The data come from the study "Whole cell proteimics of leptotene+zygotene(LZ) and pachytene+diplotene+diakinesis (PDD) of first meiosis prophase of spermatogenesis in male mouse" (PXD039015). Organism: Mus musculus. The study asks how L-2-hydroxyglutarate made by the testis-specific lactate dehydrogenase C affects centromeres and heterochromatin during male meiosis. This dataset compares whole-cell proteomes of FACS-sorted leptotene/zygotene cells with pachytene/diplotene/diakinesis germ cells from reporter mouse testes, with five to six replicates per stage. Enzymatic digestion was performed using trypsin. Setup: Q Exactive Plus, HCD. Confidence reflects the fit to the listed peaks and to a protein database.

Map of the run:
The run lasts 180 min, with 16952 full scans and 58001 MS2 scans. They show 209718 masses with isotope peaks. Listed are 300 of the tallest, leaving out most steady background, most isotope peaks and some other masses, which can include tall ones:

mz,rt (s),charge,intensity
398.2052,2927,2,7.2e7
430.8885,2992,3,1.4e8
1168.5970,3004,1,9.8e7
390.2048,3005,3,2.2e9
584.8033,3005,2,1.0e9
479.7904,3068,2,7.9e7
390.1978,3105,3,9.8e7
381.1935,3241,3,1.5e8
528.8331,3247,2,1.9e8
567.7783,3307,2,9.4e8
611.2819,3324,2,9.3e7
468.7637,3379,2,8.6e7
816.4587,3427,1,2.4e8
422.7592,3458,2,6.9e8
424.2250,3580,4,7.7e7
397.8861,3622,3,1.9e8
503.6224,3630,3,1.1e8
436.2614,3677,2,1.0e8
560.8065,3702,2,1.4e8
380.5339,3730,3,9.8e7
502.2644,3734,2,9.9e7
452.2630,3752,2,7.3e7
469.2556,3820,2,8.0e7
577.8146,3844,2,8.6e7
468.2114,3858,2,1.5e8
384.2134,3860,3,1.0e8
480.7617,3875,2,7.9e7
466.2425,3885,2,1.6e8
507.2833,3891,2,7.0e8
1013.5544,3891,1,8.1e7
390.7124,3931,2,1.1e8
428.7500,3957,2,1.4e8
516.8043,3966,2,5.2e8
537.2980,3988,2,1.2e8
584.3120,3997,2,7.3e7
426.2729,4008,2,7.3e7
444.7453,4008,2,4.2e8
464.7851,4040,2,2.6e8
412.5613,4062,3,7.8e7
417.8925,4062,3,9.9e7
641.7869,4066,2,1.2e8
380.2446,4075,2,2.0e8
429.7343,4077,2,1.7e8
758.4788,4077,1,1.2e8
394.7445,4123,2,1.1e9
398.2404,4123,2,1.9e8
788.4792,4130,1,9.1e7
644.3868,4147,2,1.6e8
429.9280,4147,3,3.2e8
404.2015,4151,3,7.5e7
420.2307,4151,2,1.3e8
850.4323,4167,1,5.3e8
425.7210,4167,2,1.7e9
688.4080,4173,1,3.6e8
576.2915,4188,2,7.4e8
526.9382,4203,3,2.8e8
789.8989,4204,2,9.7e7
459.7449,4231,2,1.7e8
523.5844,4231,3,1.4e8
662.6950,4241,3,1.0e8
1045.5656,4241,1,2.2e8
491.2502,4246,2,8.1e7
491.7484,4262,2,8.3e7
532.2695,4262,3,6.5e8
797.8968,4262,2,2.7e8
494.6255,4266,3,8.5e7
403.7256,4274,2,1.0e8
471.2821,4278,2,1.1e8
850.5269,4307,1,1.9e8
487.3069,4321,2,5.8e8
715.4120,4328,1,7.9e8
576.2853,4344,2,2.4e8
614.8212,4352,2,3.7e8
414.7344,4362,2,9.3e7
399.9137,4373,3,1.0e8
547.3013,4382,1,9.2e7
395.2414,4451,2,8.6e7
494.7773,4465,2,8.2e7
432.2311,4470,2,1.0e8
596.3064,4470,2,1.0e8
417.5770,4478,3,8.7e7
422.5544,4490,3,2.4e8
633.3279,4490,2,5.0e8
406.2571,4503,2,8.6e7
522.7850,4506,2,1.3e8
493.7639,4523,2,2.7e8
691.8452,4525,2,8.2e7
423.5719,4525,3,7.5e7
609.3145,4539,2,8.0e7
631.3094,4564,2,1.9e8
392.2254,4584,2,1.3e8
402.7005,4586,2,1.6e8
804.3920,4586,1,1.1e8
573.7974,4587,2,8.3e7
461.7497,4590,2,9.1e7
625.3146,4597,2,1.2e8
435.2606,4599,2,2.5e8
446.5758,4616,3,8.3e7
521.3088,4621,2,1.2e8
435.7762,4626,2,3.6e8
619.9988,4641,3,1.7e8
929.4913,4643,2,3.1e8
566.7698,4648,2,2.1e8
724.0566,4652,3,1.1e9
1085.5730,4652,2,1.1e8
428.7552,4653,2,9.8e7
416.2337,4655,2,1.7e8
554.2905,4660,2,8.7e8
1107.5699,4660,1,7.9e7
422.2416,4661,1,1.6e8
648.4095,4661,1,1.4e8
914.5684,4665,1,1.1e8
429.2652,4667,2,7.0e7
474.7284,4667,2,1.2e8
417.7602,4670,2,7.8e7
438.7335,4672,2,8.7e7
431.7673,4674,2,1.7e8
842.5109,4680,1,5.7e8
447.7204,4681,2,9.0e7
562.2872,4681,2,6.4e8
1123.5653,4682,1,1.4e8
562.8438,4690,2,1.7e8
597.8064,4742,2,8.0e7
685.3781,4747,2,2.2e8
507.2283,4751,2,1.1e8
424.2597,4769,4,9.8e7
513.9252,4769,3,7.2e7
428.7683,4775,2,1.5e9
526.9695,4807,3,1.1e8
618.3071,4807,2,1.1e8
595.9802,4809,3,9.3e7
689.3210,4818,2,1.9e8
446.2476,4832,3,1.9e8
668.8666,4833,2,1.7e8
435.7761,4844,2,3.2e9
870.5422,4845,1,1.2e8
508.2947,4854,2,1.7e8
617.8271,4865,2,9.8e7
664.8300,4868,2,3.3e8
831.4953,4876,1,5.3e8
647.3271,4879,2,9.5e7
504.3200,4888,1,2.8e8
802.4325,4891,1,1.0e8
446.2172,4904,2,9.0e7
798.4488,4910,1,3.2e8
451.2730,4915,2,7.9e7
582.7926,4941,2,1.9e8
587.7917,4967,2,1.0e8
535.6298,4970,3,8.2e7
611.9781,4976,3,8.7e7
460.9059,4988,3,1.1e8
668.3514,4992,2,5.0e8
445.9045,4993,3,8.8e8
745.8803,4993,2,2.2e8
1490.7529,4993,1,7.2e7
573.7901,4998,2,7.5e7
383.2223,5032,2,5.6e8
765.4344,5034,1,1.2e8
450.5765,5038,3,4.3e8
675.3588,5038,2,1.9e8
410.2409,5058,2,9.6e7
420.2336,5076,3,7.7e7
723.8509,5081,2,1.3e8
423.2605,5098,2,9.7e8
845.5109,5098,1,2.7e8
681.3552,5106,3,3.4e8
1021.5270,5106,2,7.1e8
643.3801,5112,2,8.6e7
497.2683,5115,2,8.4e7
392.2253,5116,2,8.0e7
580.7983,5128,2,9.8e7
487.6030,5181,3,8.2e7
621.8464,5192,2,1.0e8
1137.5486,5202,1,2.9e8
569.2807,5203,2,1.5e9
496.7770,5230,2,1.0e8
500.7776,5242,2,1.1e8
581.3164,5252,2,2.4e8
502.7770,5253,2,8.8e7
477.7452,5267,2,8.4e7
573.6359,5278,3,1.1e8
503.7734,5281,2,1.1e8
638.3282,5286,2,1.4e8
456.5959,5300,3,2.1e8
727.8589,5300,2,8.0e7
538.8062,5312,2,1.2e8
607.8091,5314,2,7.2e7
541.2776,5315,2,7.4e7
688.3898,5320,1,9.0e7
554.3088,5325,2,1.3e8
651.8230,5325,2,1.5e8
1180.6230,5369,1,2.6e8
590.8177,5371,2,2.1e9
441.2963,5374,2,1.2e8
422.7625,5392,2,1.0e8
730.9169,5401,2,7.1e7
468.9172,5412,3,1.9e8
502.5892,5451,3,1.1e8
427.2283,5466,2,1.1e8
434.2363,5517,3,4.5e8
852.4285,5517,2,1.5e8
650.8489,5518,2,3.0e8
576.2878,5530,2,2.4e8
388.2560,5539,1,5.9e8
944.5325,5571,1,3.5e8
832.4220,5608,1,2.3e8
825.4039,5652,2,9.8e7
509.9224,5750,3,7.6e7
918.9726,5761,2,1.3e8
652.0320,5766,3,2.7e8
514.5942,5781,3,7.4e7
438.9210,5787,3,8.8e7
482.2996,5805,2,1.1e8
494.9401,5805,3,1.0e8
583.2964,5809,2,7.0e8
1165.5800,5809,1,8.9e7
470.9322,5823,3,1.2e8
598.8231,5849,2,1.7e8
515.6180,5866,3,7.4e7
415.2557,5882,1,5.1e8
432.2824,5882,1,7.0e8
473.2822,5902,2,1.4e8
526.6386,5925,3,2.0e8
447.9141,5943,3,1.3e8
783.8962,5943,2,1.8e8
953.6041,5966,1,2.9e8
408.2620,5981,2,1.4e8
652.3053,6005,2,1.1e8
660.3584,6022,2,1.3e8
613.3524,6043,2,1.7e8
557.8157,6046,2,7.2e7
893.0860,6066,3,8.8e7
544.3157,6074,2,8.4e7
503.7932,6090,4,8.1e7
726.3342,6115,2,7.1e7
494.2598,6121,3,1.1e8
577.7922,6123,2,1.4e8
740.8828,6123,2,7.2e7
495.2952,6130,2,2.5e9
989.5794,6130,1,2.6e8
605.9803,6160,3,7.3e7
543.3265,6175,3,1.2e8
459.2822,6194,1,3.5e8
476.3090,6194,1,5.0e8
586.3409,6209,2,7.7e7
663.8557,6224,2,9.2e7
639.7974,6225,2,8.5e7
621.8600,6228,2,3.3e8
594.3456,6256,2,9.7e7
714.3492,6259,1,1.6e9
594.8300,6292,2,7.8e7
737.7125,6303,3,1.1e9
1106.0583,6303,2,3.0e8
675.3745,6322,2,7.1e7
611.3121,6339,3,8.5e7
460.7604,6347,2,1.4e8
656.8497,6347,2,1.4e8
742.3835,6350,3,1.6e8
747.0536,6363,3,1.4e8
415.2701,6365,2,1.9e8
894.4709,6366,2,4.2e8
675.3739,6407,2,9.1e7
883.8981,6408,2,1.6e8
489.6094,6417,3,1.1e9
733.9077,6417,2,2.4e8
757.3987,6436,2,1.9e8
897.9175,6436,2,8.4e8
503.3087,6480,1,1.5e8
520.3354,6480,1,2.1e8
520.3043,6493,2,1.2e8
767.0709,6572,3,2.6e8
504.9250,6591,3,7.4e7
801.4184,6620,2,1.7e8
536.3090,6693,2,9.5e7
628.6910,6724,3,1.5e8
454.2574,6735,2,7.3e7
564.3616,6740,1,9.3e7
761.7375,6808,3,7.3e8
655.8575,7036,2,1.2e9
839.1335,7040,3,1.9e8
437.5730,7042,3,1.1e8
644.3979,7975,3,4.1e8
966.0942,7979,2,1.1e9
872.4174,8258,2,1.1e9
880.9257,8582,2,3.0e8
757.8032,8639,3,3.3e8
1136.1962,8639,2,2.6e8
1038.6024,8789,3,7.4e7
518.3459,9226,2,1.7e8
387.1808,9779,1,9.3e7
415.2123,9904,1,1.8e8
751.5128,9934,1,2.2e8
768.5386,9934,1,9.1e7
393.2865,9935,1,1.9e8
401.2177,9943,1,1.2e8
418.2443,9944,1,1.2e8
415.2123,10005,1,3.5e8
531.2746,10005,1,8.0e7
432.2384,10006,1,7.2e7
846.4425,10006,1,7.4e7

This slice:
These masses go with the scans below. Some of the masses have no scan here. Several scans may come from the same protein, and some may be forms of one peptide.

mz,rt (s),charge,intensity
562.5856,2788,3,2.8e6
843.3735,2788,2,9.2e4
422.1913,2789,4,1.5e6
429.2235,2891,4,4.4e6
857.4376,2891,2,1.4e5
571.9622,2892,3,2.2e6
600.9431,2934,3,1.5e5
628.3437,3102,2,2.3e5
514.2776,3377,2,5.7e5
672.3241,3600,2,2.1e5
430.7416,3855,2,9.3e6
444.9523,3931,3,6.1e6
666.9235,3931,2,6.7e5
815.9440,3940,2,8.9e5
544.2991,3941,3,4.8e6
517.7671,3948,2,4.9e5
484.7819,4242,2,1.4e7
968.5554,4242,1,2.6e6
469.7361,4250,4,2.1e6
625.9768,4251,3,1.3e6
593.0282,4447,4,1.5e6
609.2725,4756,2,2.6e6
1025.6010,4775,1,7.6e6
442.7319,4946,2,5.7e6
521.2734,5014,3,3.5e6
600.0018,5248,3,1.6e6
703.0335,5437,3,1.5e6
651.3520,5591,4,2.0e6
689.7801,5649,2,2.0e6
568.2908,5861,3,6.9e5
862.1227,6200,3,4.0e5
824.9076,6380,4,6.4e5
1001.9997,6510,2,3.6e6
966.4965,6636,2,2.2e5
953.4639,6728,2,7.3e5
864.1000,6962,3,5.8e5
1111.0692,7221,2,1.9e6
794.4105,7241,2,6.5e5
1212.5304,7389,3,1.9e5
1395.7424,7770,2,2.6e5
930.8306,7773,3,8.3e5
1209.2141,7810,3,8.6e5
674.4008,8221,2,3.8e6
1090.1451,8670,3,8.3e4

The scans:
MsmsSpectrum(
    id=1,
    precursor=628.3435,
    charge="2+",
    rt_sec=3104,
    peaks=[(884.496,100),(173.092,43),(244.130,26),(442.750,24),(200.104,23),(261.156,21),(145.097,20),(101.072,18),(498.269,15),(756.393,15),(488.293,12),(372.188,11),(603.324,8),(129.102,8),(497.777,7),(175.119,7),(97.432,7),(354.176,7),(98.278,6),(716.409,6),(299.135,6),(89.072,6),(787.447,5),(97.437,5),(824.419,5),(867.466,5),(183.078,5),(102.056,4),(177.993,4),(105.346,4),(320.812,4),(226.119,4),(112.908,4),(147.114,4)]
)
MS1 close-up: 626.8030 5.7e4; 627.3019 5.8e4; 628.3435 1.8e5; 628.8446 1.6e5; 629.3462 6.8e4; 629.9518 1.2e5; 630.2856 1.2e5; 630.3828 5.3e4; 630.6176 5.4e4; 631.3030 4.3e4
Suggested sequence: TAAQPALDANRK, probability 99%
Assignments: [(101.072, "immonium Q"), (129.102, "y1-H2O"), (145.097, "a2"), (147.114, "y1"), (173.092, "b2"), (200.104, "int. AQ"), (226.119, "b3-H2O"), (244.130, "b3"), (354.176, "b4-H2O"), (372.188, "b4"), (442.750, "y8^2"), (488.293, "y4"), (497.777, "y9-H2O^2"), (498.269, "y9-NH3^2"), (603.324, "y5"), (716.409, "y6"), (787.447, "y7"), (867.466, "y8-NH3"), (884.496, "y8")]

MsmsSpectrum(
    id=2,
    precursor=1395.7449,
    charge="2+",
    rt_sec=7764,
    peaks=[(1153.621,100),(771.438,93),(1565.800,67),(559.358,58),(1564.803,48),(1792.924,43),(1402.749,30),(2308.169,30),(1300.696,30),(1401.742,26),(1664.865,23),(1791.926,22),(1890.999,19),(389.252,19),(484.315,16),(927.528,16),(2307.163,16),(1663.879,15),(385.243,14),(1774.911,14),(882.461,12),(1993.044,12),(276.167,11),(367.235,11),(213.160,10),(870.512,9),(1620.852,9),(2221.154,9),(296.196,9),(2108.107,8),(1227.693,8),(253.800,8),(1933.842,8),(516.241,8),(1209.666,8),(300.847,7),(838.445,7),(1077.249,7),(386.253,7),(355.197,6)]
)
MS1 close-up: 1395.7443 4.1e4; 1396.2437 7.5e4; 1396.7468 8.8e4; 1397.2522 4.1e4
Suggested sequence: LVTAVSNNTVQVYTFPEGVPDGILTR, probability 99%
Assignments: [(213.160, "b2"), (276.167, "y2"), (296.196, "b3-H2O"), (367.235, "b4-H2O"), (385.243, "b4"), (389.252, "y3"), (484.315, "b5"), (559.358, "y5"), (771.438, "y7"), (870.512, "y8"), (882.461, "b9-H2O"), (927.528, "y9"), (1153.621, "y11"), (1300.696, "y12"), (1401.742, "y13"), (1402.749, "y13 iso1"), (1564.803, "y14"), (1565.800, "y14 iso1"), (1663.879, "y15"), (1774.911, "y16-NH3"), (1791.926, "y16"), (1792.924, "y16 iso1"), (1890.999, "y17"), (2307.163, "y21"), (2308.169, "y21 iso1")]

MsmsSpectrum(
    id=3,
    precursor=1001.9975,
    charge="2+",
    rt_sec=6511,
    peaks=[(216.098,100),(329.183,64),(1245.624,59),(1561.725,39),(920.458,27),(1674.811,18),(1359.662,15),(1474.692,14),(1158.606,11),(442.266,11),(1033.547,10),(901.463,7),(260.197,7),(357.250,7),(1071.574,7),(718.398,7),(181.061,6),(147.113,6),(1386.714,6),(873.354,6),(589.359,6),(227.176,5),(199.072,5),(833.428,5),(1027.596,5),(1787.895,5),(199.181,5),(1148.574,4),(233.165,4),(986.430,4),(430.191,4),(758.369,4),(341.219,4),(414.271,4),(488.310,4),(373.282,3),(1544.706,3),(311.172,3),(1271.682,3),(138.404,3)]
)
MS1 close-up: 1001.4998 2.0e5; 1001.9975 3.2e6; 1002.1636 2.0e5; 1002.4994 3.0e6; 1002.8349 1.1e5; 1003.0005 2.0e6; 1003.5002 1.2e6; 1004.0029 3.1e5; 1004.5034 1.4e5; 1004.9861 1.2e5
Suggested sequence: SQILSDNPDISDETDIIK, probability 99%
Assignments: [(147.113, "y1"), (199.072, "b2-NH3"), (199.181, "int. IL-CO"), (216.098, "b2"), (227.176, "int. IL"), (260.197, "y2"), (311.172, "b3-H2O"), (329.183, "b3"), (373.282, "y3"), (414.271, "a4"), (430.191, "int. LSDN"), (442.266, "b4"), (488.310, "y4"), (589.359, "y5"), (718.398, "y6"), (758.369, "b7"), (833.428, "y7"), (920.458, "y8"), (1033.547, "y9"), (1148.574, "y10"), (1245.624, "y11"), (1359.662, "y12"), (1474.692, "y13"), (1544.706, "y14-NH3"), (1561.725, "y14"), (1674.811, "y15"), (1787.895, "y16")]

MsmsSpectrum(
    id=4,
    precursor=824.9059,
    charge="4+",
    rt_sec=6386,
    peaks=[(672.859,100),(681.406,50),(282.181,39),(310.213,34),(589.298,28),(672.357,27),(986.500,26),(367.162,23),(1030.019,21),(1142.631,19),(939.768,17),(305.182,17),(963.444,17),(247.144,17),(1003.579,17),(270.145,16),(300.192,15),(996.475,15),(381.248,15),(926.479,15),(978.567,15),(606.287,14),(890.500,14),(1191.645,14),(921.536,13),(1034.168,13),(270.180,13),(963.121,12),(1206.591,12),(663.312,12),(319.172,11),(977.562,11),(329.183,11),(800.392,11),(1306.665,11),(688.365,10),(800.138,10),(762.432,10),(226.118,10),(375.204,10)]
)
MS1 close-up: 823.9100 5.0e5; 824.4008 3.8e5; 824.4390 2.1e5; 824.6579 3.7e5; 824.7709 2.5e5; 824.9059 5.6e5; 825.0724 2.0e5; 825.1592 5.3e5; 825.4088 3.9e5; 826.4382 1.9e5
Suggested sequence: unassigned

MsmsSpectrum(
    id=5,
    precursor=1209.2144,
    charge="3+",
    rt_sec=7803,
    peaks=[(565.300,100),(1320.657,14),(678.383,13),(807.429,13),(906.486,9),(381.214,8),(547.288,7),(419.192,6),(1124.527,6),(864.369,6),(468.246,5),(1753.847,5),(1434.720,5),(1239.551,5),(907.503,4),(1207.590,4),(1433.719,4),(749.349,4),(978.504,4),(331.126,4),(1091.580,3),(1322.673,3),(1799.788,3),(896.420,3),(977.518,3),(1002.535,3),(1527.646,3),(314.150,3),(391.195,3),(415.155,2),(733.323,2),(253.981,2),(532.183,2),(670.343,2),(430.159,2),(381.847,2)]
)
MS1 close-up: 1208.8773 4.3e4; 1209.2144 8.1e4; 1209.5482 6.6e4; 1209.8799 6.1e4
Suggested sequence: VEKDYNDLFDGDDTSSAGDFLNDNAVEIPSFSK via the M+1 peak, probability 90%
Assignments: [(331.126, "int. SAGD"), (381.214, "y3"), (415.155, "int. NDNA"), (419.192, "int. PSFS"), (468.246, "y4"), (547.288, "y5-H2O"), (565.300, "y5"), (678.383, "y6"), (749.349, "b6"), (807.429, "y7"), (864.369, "b7"), (906.486, "y8"), (977.518, "y9"), (1091.580, "y10"), (1124.527, "b9"), (1239.551, "b10"), (1320.657, "y12"), (1433.719, "y13"), (1434.720, "y13 iso1")]

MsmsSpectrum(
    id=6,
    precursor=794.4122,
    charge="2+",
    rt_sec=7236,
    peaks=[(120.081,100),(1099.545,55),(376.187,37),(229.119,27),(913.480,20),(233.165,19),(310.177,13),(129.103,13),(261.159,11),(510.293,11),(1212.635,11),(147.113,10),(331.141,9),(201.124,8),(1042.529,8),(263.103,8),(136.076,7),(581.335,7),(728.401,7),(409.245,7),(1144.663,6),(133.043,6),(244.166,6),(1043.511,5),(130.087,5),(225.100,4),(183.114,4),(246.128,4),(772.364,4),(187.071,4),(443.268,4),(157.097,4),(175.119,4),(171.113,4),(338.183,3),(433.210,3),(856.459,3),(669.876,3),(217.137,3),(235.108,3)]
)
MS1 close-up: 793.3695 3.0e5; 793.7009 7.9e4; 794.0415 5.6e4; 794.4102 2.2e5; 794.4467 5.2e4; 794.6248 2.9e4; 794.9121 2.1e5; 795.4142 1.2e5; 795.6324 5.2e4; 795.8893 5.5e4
Suggested sequence: LDFLGEGQFATVYK, probability 99%
Assignments: [(120.081, "immonium F"), (129.103, "y1-H2O"), (130.087, "y1-NH3"), (136.076, "immonium Y"), (147.113, "y1"), (171.113, "int. LG"), (187.071, "int. GE"), (201.124, "a2"), (229.119, "b2"), (233.165, "int. FL-CO"), (235.108, "int. DF-CO"), (261.159, "int. FL"), (263.103, "int. DF"), (310.177, "y2"), (376.187, "b3"), (409.245, "y3"), (433.210, "int. DFLG"), (510.293, "y4"), (581.335, "y5"), (728.401, "y6"), (856.459, "y7"), (913.480, "y8"), (1042.529, "y9"), (1099.545, "y10"), (1212.635, "y11")]

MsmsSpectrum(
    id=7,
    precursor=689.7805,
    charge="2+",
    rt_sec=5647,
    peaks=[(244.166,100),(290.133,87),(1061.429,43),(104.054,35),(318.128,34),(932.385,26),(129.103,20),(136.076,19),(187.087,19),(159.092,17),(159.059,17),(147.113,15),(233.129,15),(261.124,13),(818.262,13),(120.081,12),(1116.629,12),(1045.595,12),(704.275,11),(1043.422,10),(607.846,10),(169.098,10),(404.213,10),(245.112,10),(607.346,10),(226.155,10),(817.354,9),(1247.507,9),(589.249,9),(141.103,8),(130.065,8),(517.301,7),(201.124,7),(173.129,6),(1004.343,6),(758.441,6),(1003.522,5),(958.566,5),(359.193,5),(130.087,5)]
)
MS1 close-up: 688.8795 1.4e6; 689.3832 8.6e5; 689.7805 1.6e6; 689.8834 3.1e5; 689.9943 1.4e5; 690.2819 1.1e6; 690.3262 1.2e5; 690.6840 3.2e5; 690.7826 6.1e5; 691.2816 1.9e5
Suggested sequence: MWEDLDDDDPK, probability 99%
Assignments: [(104.054, "immonium M"), (129.103, "y1-H2O"), (130.087, "y1-NH3"), (147.113, "y1"), (159.092, "immonium W"), (226.155, "y2-H2O"), (244.166, "y2"), (290.133, "a2"), (318.128, "b2"), (359.193, "y3"), (589.249, "y5"), (704.275, "y6"), (817.354, "y7"), (932.385, "y8"), (1043.422, "y9-H2O"), (1061.429, "y9"), (1247.507, "y10")]

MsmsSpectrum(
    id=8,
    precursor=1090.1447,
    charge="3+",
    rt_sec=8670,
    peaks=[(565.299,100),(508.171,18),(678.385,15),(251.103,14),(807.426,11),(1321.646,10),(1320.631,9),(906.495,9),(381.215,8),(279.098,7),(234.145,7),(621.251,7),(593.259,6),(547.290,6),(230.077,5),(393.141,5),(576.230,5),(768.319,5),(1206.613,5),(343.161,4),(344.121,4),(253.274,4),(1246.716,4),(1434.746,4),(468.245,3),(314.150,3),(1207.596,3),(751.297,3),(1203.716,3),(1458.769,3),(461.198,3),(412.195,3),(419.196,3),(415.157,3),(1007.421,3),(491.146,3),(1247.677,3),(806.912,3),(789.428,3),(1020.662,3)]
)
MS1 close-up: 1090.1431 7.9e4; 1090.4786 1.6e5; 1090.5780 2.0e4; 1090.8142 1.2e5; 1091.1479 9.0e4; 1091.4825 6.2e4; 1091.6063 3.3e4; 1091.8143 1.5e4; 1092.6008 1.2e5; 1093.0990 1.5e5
Suggested sequence: DYNDLFDGDDTSSAGDFLNDNAVEIPSFSK, probability 90%
Assignments: [(230.077, "int. ND"), (234.145, "y2"), (251.103, "a2"), (279.098, "b2"), (343.161, "int. NDL"), (344.121, "int. NDN"), (381.215, "y3"), (393.141, "b3"), (415.157, "int. NDNA"), (419.196, "int. PSFS"), (468.245, "y4"), (491.146, "b4-NH3"), (508.171, "b4"), (547.290, "y5-H2O"), (565.299, "y5"), (593.259, "a5"), (621.251, "b5"), (678.385, "y6"), (751.297, "b6-NH3"), (768.319, "b6"), (807.426, "y7"), (906.495, "y8"), (1206.613, "y11"), (1320.631, "y12"), (1321.646, "y12 iso1")]

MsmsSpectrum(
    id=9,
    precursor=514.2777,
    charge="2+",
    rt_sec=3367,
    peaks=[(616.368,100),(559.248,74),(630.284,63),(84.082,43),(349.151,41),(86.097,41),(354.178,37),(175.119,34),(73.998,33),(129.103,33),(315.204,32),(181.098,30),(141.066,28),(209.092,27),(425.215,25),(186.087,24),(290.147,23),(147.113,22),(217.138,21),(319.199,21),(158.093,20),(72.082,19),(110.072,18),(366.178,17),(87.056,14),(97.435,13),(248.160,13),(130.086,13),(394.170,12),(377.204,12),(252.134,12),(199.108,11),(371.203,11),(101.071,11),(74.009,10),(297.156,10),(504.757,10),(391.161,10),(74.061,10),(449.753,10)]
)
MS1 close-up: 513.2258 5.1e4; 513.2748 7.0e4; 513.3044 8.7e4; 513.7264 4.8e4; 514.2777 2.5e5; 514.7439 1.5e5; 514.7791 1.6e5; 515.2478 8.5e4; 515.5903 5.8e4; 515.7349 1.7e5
Suggested sequence: EPANPTVATK, probability 99%
Assignments: [(72.082, "immonium V"), (74.061, "immonium T"), (84.082, "immonium K-NH3"), (87.056, "immonium N"), (129.103, "y1-H2O"), (130.086, "y1-NH3"), (147.113, "y1"), (199.108, "a2"), (209.092, "b2-H2O"), (248.160, "y2"), (319.199, "y3"), (394.170, "b4-H2O"), (449.753, "y9^2"), (616.368, "y6")]

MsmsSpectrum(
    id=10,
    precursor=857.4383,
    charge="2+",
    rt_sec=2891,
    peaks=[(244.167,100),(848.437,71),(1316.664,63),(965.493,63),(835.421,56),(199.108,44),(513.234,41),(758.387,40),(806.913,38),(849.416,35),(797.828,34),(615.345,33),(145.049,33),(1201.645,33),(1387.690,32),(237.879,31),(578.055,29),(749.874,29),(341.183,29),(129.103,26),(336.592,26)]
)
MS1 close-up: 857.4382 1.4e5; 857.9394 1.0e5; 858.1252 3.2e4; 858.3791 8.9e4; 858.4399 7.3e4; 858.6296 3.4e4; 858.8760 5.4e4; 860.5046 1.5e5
Suggested sequence: TPQADKTEEVKENPK, probability 99%
Assignments: [(129.103, "y1-H2O"), (199.108, "b2"), (244.167, "y2"), (341.183, "y3-NH3"), (513.234, "b5"), (615.345, "y5"), (749.874, "y13-NH3^2"), (758.387, "y13^2"), (806.913, "y14^2"), (848.437, "p-H2O^2"), (1201.645, "y10"), (1316.664, "y11"), (1387.690, "y12")]

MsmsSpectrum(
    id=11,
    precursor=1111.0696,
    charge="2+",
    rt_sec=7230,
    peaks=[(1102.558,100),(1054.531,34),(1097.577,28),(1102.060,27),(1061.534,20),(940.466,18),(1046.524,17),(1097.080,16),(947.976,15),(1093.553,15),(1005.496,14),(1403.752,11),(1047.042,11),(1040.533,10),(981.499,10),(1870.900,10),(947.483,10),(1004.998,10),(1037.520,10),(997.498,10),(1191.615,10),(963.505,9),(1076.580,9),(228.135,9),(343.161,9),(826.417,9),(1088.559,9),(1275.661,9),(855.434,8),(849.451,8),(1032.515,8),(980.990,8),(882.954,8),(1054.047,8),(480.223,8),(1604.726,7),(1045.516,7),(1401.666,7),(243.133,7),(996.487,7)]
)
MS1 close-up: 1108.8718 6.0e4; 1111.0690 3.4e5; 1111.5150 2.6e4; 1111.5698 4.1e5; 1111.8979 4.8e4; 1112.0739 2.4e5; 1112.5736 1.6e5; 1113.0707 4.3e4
Suggested sequence: unidentified

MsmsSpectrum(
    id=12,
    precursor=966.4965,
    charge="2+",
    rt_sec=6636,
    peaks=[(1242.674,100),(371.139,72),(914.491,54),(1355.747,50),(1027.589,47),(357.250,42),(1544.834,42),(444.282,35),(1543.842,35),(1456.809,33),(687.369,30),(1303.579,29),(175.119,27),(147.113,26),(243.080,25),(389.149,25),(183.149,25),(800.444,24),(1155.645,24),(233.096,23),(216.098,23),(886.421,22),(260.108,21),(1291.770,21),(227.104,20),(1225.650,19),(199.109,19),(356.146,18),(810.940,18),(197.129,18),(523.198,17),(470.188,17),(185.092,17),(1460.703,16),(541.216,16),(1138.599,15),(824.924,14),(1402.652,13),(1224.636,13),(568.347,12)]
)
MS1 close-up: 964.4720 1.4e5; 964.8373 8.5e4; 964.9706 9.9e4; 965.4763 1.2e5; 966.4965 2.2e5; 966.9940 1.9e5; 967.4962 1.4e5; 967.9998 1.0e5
Suggested sequence: EMQSTLSQLNLNESPIK, probability 99%
Assignments: [(147.113, "y1"), (185.092, "int. SP"), (216.098, "int. QS"), (233.096, "a2"), (243.080, "b2-H2O"), (260.108, "int. MQ"), (357.250, "y3"), (371.139, "b3-H2O"), (389.149, "b3"), (444.282, "y4"), (687.369, "y6"), (800.444, "y7"), (914.491, "y8"), (1027.589, "y9"), (1138.599, "y10-NH3"), (1155.645, "y10"), (1224.636, "y11-H2O"), (1225.650, "y11-NH3"), (1242.674, "y11"), (1355.747, "y12"), (1456.809, "y13"), (1543.842, "y14"), (1544.834, "y14 iso1")]

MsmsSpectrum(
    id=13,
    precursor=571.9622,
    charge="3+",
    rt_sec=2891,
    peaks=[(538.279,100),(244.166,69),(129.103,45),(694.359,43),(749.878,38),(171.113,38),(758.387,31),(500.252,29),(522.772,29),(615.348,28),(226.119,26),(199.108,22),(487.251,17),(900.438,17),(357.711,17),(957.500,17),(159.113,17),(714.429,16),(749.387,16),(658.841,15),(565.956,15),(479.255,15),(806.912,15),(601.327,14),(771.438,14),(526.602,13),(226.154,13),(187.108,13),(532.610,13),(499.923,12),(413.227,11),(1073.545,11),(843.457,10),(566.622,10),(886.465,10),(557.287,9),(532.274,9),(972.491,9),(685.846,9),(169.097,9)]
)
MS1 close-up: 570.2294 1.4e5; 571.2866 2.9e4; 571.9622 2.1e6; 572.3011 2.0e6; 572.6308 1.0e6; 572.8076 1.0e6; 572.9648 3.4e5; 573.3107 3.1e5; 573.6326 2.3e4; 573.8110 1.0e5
Same neutral mass as scan 10, in a different charge state and at about the same time. Shared peaks include scan 10's b2, y2, y5, y13^2 and y14^2.
Suggested sequence: TPQADKTEEVKENPK, probability 99%
Assignments: [(129.103, "y1-H2O"), (171.113, "a2"), (199.108, "b2"), (226.119, "int. PQ"), (226.154, "y2-H2O"), (244.166, "y2"), (357.711, "y6^2"), (413.227, "y7-H2O^2"), (487.251, "y4"), (538.279, "y14^3"), (565.956, "p-H2O^3"), (601.327, "y10^2"), (615.348, "y5"), (658.841, "y11^2"), (685.846, "y12-NH3^2"), (694.359, "y12^2"), (749.387, "y13-H2O^2"), (749.878, "y13-NH3^2"), (758.387, "y13^2"), (806.912, "y14^2"), (843.457, "y7"), (972.491, "y8"), (1073.545, "y9")]

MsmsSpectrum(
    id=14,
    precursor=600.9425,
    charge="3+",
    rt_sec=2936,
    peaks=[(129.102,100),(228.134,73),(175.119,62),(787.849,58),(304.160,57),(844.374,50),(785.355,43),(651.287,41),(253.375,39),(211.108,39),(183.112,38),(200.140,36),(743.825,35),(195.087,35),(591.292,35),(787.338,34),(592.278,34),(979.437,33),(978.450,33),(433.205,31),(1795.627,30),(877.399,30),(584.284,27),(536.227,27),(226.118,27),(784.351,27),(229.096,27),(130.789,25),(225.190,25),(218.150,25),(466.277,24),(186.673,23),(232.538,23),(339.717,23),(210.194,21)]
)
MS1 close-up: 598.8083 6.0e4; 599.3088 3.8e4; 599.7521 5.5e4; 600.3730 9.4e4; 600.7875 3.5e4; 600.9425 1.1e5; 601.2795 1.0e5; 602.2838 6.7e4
Suggested sequence: LNSGQEGHTSNSGVEER, probability 99%
Assignments: [(175.119, "y1"), (195.087, "int. GH"), (200.140, "a2"), (211.108, "b2-NH3"), (228.134, "b2"), (304.160, "y2"), (433.205, "y3"), (651.287, "y12^2"), (743.825, "y14^2"), (787.338, "y15^2"), (844.374, "y16^2"), (877.399, "y8"), (978.450, "y9")]

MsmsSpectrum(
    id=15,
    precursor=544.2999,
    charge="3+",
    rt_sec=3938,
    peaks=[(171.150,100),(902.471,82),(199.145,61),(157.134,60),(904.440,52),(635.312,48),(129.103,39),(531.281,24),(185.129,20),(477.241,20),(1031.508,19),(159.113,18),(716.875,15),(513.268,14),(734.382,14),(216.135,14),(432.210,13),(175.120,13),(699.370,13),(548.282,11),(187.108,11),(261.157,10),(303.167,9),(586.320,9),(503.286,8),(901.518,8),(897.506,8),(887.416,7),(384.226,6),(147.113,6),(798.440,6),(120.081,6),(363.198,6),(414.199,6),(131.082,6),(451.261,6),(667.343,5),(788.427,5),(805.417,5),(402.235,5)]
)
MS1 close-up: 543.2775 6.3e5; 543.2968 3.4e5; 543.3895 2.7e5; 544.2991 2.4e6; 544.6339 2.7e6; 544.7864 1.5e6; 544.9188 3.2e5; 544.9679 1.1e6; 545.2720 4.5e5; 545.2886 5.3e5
Suggested sequence: VVVSSKEPAVSANSTR, probability 99%
Assignments: [(159.113, "int. VS-CO"), (171.150, "a2"), (175.120, "y1"), (187.108, "int. VS"), (199.145, "b2"), (216.135, "int. SK"), (303.167, "int. SSK"), (363.198, "y3"), (402.235, "int. VSSK"), (432.210, "int. SSKE"), (477.241, "y4"), (548.282, "y5"), (635.312, "y6"), (667.343, "y13^2"), (716.875, "y14^2"), (734.382, "y7"), (805.417, "y8"), (897.506, "b9"), (902.471, "y9"), (1031.508, "y10")]

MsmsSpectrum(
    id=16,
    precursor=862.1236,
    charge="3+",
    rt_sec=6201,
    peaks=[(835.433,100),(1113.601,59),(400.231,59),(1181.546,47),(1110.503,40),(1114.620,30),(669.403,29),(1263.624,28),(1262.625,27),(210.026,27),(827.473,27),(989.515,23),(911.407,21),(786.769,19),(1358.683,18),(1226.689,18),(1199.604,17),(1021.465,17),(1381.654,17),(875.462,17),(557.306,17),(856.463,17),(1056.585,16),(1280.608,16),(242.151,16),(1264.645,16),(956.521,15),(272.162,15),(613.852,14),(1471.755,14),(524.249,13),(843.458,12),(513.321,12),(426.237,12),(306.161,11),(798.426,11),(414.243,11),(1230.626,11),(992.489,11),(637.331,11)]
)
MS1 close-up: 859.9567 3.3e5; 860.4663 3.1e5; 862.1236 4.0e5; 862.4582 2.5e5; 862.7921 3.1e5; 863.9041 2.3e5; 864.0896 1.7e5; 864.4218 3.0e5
Suggested sequence: (-17.03)-QDPIRELPGPGSQLGGTAGEKLPAGR, probability 90%
Assignments: [(242.151, "int. QL"), (400.231, "y4"), (414.243, "y8^2"), (513.321, "y5"), (524.249, "int. PGPGSQ"), (557.306, "y12^2"), (613.852, "y13^2"), (786.769, "y24^3"), (798.426, "y17^2"), (827.473, "y8"), (835.433, "b7"), (875.462, "y19^2"), (989.515, "b9"), (1056.585, "y11"), (1113.601, "y12"), (1226.689, "y13"), (1230.626, "b12"), (1358.683, "b13"), (1471.755, "b14")]

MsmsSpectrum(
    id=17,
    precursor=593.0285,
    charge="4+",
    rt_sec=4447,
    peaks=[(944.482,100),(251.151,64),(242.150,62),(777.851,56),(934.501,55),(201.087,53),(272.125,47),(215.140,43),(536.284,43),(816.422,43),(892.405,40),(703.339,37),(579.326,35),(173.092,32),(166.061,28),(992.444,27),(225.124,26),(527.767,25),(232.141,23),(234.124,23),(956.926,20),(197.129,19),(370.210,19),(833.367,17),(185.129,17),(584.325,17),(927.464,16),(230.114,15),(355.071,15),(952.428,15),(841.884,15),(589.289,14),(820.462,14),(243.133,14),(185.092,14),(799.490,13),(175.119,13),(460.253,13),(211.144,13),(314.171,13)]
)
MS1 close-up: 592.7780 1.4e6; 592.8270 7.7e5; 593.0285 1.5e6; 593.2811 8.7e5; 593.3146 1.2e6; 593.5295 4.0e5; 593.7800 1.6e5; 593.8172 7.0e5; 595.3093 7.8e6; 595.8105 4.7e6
Suggested sequence: AAELAETQSEEEKEEDFREK via the M+1 peak, probability 90%
Assignments: [(272.125, "b3"), (314.171, "int. AEL"), (579.326, "y4"), (777.851, "y12^2"), (833.367, "y13-NH3^2"), (841.884, "y13^2"), (892.405, "y14^2"), (956.926, "y15^2"), (992.444, "y16^2")]

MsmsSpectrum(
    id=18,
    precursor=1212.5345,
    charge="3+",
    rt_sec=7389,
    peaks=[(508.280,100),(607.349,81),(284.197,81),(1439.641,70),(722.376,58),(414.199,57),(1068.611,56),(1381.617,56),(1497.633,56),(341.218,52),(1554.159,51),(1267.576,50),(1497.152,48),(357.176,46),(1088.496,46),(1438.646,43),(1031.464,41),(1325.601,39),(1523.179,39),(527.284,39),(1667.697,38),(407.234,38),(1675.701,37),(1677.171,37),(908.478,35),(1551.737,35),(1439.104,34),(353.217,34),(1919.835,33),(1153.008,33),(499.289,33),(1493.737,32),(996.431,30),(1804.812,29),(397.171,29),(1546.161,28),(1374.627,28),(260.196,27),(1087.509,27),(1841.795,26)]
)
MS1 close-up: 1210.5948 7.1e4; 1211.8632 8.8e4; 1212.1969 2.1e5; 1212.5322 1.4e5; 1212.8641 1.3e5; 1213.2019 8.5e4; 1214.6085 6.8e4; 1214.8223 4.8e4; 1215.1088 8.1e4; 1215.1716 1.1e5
Suggested sequence: GIINEDDDNDDIMLAADHDLGDDENSVDVTM(+15.99)LK via the M+2 peak, probability 90%
Assignments: [(260.196, "y2"), (284.197, "b3"), (341.218, "int. IIN"), (357.176, "int. INE"), (407.234, "y3"), (499.289, "a5"), (508.280, "y4"), (527.284, "b5"), (607.349, "y5"), (722.376, "y6"), (908.478, "y8"), (1087.509, "y20^2"), (1153.008, "y21^2"), (1381.617, "y12"), (1438.646, "y13"), (1439.641, "y13 iso1"), (1551.737, "y14"), (1554.159, "y28^2"), (1675.701, "y30^2")]

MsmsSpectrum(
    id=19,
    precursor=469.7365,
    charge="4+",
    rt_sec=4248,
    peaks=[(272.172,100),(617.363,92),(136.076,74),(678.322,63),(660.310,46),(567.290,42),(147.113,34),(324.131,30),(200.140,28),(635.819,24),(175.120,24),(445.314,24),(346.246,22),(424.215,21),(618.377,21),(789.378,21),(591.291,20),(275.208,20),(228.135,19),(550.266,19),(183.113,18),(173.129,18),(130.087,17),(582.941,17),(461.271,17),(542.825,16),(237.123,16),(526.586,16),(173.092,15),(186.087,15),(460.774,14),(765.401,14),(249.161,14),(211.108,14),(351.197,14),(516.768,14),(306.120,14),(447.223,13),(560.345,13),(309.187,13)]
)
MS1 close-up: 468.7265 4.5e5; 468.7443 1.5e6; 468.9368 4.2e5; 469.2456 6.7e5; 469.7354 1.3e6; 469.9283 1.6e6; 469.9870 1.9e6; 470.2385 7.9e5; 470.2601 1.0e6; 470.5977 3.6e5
Suggested sequence: LNAGYSHTTTEWSRPR, probability 99%
Assignments: [(136.076, "immonium Y"), (175.120, "y1"), (186.087, "int. NA"), (200.140, "a2"), (211.108, "b2-NH3"), (228.135, "b2"), (272.172, "y2"), (351.197, "y5^2"), (424.215, "y10^3"), (516.768, "y8^2"), (526.586, "y13^3"), (550.266, "y14^3"), (567.290, "y9^2"), (635.819, "y10^2"), (789.378, "y13^2")]

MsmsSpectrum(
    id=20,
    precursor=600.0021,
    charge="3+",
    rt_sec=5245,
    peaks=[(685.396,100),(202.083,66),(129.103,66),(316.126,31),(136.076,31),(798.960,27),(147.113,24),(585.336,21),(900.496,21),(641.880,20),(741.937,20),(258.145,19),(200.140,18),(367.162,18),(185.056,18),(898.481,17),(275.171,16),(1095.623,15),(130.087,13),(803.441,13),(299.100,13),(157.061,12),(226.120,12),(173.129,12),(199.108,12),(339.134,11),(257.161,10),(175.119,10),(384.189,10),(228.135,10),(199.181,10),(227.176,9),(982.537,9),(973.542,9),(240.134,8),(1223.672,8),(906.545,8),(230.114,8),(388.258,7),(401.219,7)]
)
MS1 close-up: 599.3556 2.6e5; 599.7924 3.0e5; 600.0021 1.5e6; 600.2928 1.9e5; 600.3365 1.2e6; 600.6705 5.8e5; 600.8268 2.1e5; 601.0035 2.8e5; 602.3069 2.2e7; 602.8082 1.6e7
Suggested sequence: SNNISISERPVNVLQK, probability 99%
Assignments: [(129.103, "y1-H2O"), (130.087, "y1-NH3"), (147.113, "y1"), (185.056, "b2-NH3"), (200.140, "int. NI-CO"), (202.083, "b2"), (228.135, "int. NI"), (257.161, "y2-H2O"), (258.145, "y2-NH3"), (275.171, "y2"), (299.100, "b3-NH3"), (316.126, "b3"), (388.258, "y3"), (585.336, "y10^2"), (641.880, "y11^2"), (685.396, "y12^2"), (741.937, "y13^2"), (798.960, "y14^2")]

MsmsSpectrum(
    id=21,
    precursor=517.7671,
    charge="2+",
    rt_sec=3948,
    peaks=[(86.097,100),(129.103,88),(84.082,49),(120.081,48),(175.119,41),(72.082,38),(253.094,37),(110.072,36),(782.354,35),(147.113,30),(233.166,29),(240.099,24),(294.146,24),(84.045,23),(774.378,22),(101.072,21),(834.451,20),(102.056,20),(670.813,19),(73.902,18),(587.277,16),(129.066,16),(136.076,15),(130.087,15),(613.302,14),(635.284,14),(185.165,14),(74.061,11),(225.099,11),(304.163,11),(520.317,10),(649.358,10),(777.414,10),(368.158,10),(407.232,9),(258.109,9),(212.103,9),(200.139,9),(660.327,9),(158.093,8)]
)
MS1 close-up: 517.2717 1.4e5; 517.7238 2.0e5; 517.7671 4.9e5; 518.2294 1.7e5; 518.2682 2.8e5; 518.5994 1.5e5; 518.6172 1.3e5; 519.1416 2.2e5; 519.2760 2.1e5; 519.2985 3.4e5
Suggested sequence: EQQELLM(+15.99)K, probability 99%
Assignments: [(84.045, "immonium E-H2O"), (84.082, "immonium K-NH3"), (86.097, "immonium L/I"), (101.072, "immonium Q"), (102.056, "a1"), (129.103, "y1-H2O"), (130.087, "y1-NH3"), (147.113, "y1"), (240.099, "b2-H2O"), (258.109, "b2"), (294.146, "y2"), (368.158, "b3-H2O"), (407.232, "y3"), (520.317, "y4"), (649.358, "y5"), (777.414, "y6")]

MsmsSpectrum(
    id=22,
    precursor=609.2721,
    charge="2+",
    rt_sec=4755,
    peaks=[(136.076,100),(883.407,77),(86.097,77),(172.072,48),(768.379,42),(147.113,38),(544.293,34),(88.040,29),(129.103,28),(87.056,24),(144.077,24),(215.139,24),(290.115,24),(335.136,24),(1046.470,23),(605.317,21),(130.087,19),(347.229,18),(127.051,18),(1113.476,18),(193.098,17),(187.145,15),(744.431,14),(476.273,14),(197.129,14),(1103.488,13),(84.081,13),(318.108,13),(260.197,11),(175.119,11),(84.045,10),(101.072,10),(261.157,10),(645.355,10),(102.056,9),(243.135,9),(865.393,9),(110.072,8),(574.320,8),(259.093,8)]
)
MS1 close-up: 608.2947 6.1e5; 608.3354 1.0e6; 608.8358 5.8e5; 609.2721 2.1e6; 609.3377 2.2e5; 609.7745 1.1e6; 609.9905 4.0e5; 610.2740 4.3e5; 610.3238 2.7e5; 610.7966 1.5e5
Suggested sequence: NGYDYEESIK, probability 99%
Assignments: [(84.045, "immonium E-H2O"), (84.081, "immonium K-NH3"), (86.097, "immonium L/I"), (87.056, "a1"), (88.040, "immonium D"), (102.056, "immonium E"), (129.103, "y1-H2O"), (130.087, "y1-NH3"), (136.076, "immonium Y"), (144.077, "a2"), (147.113, "y1"), (172.072, "b2"), (259.093, "int. EE"), (260.197, "y2"), (318.108, "b3-NH3"), (335.136, "b3"), (347.229, "y3"), (476.273, "y4"), (605.317, "y5"), (768.379, "y6"), (865.393, "y7-H2O"), (883.407, "y7"), (1046.470, "y8"), (1103.488, "y9")]

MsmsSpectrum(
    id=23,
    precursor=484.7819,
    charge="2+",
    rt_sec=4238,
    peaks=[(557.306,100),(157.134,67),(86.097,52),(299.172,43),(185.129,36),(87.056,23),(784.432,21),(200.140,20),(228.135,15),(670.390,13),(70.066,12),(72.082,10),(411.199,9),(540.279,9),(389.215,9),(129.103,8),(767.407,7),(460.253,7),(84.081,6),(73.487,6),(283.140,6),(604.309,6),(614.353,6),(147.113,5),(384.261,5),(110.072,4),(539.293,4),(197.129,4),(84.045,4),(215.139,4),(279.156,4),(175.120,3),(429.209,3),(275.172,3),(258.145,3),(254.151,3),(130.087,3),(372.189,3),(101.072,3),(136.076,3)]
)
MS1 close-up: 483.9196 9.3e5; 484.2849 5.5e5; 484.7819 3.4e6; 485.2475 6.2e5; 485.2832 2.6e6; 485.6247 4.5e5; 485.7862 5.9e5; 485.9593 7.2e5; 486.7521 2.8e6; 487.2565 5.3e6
Suggested sequence: ALNLPANQK, probability 99%
Assignments: [(70.066, "immonium P"), (84.045, "immonium Q-NH3"), (84.081, "immonium K-NH3"), (86.097, "immonium L/I"), (87.056, "immonium N"), (101.072, "immonium Q"), (129.103, "y1-H2O"), (130.087, "y1-NH3"), (147.113, "y1"), (157.134, "a2"), (185.129, "b2"), (200.140, "int. LN-CO"), (228.135, "int. LN"), (258.145, "y2-NH3"), (275.172, "y2"), (279.156, "y5^2"), (283.140, "int. PAN"), (299.172, "b3"), (372.189, "y3-NH3"), (389.215, "y3"), (411.199, "int. PANQ"), (460.253, "y4"), (540.279, "y5-NH3"), (557.306, "y5"), (670.390, "y6"), (767.407, "y7-NH3"), (784.432, "y7")]

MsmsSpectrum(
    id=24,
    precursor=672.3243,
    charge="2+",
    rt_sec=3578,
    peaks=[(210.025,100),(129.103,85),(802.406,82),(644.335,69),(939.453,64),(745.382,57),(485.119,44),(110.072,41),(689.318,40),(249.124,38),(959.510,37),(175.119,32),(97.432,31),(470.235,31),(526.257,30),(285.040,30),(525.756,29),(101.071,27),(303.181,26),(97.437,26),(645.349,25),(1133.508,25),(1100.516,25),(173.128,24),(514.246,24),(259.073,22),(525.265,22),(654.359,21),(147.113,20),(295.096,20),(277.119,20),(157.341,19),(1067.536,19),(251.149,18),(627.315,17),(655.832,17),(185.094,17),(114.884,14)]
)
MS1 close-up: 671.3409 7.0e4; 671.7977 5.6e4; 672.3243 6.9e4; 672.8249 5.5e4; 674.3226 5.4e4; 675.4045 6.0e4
Suggested sequence: FEQHLEQEQR, probability 99%
Assignments: [(101.071, "immonium Q"), (110.072, "immonium H"), (175.119, "y1"), (249.124, "a2"), (277.119, "b2"), (303.181, "y2"), (470.235, "y7^2"), (525.265, "y8-H2O^2"), (525.756, "y8-NH3^2"), (526.257, "y8-NH3^2 iso1"), (689.318, "y5"), (802.406, "y6"), (939.453, "y7"), (1067.536, "y8")]

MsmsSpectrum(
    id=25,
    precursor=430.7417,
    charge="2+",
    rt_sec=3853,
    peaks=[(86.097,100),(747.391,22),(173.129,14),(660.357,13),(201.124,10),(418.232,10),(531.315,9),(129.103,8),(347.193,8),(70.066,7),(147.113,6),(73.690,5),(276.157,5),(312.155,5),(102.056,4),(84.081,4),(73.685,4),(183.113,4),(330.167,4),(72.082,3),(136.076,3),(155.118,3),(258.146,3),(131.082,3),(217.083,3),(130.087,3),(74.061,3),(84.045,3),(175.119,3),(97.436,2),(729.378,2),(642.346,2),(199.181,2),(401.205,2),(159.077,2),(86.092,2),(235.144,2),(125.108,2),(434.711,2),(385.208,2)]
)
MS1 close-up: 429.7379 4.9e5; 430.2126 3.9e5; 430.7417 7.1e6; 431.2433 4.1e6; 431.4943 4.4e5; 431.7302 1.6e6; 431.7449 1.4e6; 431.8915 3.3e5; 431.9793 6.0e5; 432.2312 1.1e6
Suggested sequence: LSELAAEK, probability 99%
Assignments: [(84.045, "immonium E-H2O"), (84.081, "immonium K-NH3"), (86.097, "immonium L/I"), (102.056, "immonium E"), (129.103, "y1-H2O"), (130.087, "y1-NH3"), (147.113, "y1"), (173.129, "a2"), (183.113, "b2-H2O"), (201.124, "b2"), (217.083, "int. SE"), (258.146, "y2-H2O"), (276.157, "y2"), (312.155, "b3-H2O"), (330.167, "b3"), (347.193, "y3"), (385.208, "int. ELAA"), (401.205, "y4-NH3"), (418.232, "y4"), (531.315, "y5"), (642.346, "y6-H2O"), (660.357, "y6"), (729.378, "y7-H2O"), (747.391, "y7")]

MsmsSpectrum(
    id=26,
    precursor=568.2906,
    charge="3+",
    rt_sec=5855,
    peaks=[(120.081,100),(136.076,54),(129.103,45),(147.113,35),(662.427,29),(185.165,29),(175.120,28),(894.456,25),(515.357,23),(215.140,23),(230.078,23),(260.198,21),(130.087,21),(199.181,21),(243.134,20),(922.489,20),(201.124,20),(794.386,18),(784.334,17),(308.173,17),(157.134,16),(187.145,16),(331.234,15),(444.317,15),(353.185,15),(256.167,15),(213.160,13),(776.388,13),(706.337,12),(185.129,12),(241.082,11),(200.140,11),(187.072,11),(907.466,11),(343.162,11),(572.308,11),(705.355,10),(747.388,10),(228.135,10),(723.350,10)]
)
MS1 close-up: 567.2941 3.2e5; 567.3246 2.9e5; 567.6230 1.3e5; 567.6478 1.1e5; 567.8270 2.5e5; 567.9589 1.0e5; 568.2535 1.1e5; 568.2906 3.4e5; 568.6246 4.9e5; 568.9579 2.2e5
Suggested sequence: VAHMSEEEQFALALK, probability 99%
Assignments: [(120.081, "immonium F"), (129.103, "y1-H2O"), (130.087, "y1-NH3"), (147.113, "y1"), (256.167, "int. ALA"), (260.198, "y2"), (308.173, "b3"), (331.234, "y3"), (444.317, "y4"), (515.357, "y5"), (662.427, "y6"), (784.334, "b7")]

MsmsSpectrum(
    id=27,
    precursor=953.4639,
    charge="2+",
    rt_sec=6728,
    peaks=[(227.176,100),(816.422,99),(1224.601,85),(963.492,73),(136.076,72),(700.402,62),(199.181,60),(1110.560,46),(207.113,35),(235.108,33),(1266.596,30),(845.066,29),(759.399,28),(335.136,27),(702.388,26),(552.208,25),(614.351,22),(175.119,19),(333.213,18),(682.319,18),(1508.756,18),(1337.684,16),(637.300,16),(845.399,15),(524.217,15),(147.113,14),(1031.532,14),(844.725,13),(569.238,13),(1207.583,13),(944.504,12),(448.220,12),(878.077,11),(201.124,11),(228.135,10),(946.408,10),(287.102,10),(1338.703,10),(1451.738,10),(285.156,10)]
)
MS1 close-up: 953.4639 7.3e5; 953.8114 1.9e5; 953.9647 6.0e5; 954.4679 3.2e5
Suggested sequence: AYYGNINFFGGPSNASVK, probability 99%
Assignments: [(136.076, "immonium Y"), (147.113, "y1"), (207.113, "a2"), (228.135, "int. NI"), (235.108, "b2"), (285.156, "int. GNI"), (333.213, "y3"), (335.136, "int. YGN"), (448.220, "int. YGNI"), (552.208, "b5-NH3"), (569.238, "b5"), (682.319, "b6"), (759.399, "y8"), (816.422, "y9"), (963.492, "y10"), (1110.560, "y11"), (1207.583, "y12-NH3"), (1224.601, "y12"), (1337.684, "y13"), (1451.738, "y14"), (1508.756, "y15")]

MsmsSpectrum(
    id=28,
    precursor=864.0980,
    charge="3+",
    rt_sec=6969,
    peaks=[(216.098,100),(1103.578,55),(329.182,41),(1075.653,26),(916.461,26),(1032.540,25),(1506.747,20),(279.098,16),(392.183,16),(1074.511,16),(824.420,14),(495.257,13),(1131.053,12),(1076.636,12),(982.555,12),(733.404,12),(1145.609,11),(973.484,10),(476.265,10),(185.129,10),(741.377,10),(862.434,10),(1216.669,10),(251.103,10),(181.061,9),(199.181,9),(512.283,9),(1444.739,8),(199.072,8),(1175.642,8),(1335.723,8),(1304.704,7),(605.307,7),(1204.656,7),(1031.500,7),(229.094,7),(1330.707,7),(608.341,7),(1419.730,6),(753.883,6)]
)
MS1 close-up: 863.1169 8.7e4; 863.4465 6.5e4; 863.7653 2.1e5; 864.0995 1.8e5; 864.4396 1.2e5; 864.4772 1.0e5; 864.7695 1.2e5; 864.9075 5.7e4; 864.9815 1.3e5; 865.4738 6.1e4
Suggested sequence: SQILSDNPDISDETDIIKEGMIR via the M+1 peak, probability 99%
Assignments: [(199.072, "b2-NH3"), (216.098, "b2"), (329.182, "b3"), (476.265, "y4"), (605.307, "y5"), (733.404, "y6"), (753.883, "y13^2"), (916.461, "y16^2"), (973.484, "y17^2"), (1074.511, "y19^2"), (1131.053, "y20^2"), (1175.642, "y10"), (1506.747, "y13")]

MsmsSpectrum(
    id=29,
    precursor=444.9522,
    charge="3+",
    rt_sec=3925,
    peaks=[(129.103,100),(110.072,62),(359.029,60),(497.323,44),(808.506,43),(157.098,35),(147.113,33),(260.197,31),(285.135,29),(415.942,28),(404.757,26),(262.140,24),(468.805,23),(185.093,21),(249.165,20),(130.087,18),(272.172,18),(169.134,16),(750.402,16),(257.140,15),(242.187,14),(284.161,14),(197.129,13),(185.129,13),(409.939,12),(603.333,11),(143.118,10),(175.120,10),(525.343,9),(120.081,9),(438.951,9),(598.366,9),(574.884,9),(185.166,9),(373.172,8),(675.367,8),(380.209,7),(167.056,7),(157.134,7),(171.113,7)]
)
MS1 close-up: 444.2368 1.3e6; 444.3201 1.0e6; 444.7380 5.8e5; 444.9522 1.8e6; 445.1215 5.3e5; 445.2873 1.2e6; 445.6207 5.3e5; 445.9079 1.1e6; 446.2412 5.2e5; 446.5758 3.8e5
Suggested sequence: SPVIKPLTPKPR, probability 99%
Assignments: [(157.098, "a2"), (175.120, "y1"), (185.093, "b2"), (249.165, "y4^2"), (272.172, "y2"), (284.161, "b3"), (404.757, "y7^2"), (415.942, "y11^3"), (438.951, "p-H2O^3"), (468.805, "y8^2"), (497.323, "y4"), (525.343, "b5"), (574.884, "y10^2"), (598.366, "y5"), (808.506, "y7")]

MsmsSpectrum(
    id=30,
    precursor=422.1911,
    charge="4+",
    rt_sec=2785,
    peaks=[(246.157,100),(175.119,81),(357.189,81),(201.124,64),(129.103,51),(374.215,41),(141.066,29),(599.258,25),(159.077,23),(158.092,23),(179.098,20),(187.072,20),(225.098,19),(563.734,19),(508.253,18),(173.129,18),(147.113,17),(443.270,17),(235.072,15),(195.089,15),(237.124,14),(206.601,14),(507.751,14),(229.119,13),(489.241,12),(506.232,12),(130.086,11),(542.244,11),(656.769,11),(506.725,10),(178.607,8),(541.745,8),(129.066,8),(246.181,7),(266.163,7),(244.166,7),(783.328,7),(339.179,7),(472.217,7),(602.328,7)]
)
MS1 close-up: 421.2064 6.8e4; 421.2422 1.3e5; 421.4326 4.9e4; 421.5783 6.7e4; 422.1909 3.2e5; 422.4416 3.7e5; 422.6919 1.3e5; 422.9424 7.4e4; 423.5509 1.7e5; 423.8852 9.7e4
Suggested sequence: ADLSHKEEGDDDQAR, probability 90%
Assignments: [(158.092, "y1-NH3"), (159.077, "a2"), (173.129, "int. LS-CO"), (175.119, "y1"), (179.098, "y3-NH3^2"), (187.072, "b2"), (201.124, "int. LS"), (225.098, "int. SH"), (229.119, "int. DL"), (246.157, "y2"), (266.163, "int. HK"), (357.189, "y3-NH3"), (374.215, "y3"), (472.217, "y4-NH3"), (489.241, "y4"), (506.232, "b5-H2O"), (541.745, "b10^2"), (542.244, "b10^2 iso1"), (599.258, "b11^2"), (656.769, "b12^2")]

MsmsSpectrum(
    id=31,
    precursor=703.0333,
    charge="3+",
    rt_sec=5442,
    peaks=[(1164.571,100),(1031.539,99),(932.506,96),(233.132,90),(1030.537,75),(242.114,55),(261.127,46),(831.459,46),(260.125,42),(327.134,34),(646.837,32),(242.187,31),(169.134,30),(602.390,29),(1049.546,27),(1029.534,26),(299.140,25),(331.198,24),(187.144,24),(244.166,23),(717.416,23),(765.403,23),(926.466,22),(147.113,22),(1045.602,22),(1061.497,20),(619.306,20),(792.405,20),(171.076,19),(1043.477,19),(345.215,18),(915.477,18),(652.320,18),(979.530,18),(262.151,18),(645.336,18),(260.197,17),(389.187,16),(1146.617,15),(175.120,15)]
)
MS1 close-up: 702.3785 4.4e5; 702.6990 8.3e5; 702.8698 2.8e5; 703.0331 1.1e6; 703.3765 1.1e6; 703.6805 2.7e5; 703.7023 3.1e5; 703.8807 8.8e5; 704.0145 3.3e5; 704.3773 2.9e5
Suggested sequence: M(+15.99)IQDGKGDVTITNDGATILK via the M+1 peak, probability 90%
Assignments: [(147.113, "y1"), (187.144, "y3^2"), (233.132, "a2"), (242.187, "y2-H2O"), (260.197, "y2"), (261.127, "b2"), (389.187, "b3"), (602.390, "y6"), (717.416, "y7"), (831.459, "y8"), (915.477, "y9-NH3"), (932.506, "y9"), (1043.477, "b10-H2O"), (1061.497, "b10")]

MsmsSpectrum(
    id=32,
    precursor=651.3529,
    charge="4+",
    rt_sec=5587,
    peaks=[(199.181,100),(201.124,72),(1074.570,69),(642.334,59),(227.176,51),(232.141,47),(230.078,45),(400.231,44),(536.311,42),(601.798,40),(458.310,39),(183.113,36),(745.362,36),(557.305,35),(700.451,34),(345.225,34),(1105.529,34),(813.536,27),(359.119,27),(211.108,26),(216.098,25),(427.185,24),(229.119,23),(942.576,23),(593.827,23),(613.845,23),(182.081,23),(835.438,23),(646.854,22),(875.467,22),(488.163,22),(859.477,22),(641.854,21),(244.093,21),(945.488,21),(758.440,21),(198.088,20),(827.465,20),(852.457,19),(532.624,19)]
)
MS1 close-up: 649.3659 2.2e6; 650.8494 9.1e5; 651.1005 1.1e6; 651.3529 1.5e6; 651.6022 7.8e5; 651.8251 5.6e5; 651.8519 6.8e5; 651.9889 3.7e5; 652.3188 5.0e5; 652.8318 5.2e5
Suggested sequence: QDPIRELPGPGSQLGGTAGEKLPAGR via the M+1 peak, probability 90%
Assignments: [(216.098, "a2"), (232.141, "y2"), (244.093, "b2"), (400.231, "y4"), (532.624, "y17^3"), (557.305, "y12^2"), (613.845, "y13^2"), (827.465, "y8"), (835.438, "b7-NH3"), (852.457, "b7"), (875.467, "y19^2"), (1074.570, "y22^2")]

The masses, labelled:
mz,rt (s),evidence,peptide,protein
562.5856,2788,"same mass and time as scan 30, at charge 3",ADLSHKEEGDDDQAR,Wdhd1
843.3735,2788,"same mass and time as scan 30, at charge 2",ADLSHKEEGDDDQAR,Wdhd1
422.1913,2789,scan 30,ADLSHKEEGDDDQAR,Wdhd1
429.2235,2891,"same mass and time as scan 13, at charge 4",TPQADKTEEVKENPK,Wdhd1
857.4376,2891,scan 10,TPQADKTEEVKENPK,Wdhd1
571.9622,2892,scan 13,TPQADKTEEVKENPK,Wdhd1
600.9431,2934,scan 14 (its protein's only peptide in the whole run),LNSGQEGHTSNSGVEER,Fsip1 (rests on one peptide)
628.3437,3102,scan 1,TAAQPALDANRK,Uimc1
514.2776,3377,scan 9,EPANPTVATK,Cdk7
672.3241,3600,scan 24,FEQHLEQEQR,Cep131
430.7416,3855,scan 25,LSELAAEK,Wdhd1
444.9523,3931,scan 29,SPVIKPLTPKPR,Wdhd1
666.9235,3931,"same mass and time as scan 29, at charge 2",SPVIKPLTPKPR,Wdhd1
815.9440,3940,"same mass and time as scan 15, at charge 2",VVVSSKEPAVSANSTR,Wdhd1
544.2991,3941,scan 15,VVVSSKEPAVSANSTR,Wdhd1
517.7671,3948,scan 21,EQQELLM(+15.99)K,Wdhd1
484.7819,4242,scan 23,ALNLPANQK,Wdhd1
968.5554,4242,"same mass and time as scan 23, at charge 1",ALNLPANQK,Wdhd1
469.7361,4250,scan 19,LNAGYSHTTTEWSRPR,Wdhd1
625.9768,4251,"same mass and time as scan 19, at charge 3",LNAGYSHTTTEWSRPR,Wdhd1
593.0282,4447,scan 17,AAELAETQSEEEKEEDFREK via the M+1 peak,Wdhd1
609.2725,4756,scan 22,NGYDYEESIK,Wdhd1
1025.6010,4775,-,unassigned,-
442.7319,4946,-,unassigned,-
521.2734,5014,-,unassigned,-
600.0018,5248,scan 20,SNNISISERPVNVLQK,Tbce
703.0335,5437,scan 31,M(+15.99)IQDGKGDVTITNDGATILK via the M+1 peak,Cct4
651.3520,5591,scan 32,QDPIRELPGPGSQLGGTAGEKLPAGR via the M+1 peak,Eif2b4
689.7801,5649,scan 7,MWEDLDDDDPK,Wdhd1
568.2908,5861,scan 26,VAHMSEEEQFALALK,Uimc1
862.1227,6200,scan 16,(-17.03)-QDPIRELPGPGSQLGGTAGEKLPAGR,Eif2b4
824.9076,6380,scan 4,unassigned,-
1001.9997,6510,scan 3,SQILSDNPDISDETDIIK,Wdhd1
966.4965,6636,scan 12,EMQSTLSQLNLNESPIK,Uimc1
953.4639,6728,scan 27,AYYGNINFFGGPSNASVK,Pole2
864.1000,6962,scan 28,SQILSDNPDISDETDIIKEGMIR via the M+1 peak,Wdhd1
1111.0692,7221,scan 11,unassigned,-
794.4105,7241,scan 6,LDFLGEGQFATVYK,Cdk7
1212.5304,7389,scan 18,GIINEDDDNDDIMLAADHDLGDDENSVDVTM(+15.99)LK via the M+2 peak,Wdhd1
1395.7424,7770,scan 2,LVTAVSNNTVQVYTFPEGVPDGILTR,Wdhd1
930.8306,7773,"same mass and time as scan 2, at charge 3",LVTAVSNNTVQVYTFPEGVPDGILTR,Wdhd1
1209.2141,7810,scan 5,VEKDYNDLFDGDDTSSAGDFLNDNAVEIPSFSK via the M+1 peak,Wdhd1
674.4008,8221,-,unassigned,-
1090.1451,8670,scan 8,DYNDLFDGDDTSSAGDFLNDNAVEIPSFSK,Wdhd1

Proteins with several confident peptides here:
- Scans 1, 12 and 26: 3 peptides of BRCA1-A complex subunit RAP80 (Uimc1, Q5U5Q9). These scans cover residues 76-90, 557-568 and 676-692 of its 727 residues.
- Scans 2, 3, 5, 7, 8, 10, 13, 15, 17, 18, 19, 21, 22, 23, 25, 28, 29 and 30: 17 peptides of WD repeat and HMG-box DNA-binding protein 1 (Wdhd1, P59328). These scans cover residues 39-49, 67-92, 319-399, 738-747, 753-760, 805-848, 907-922, 949-960, 974-988, 1020-1042 and 1101-1109 of its 1117 residues.
- Scans 6 and 9: 2 peptides of Cyclin-dependent kinase 7 (Cdk7, Q03147). These scans cover residues 15-28 and 319-328 of its 346 residues.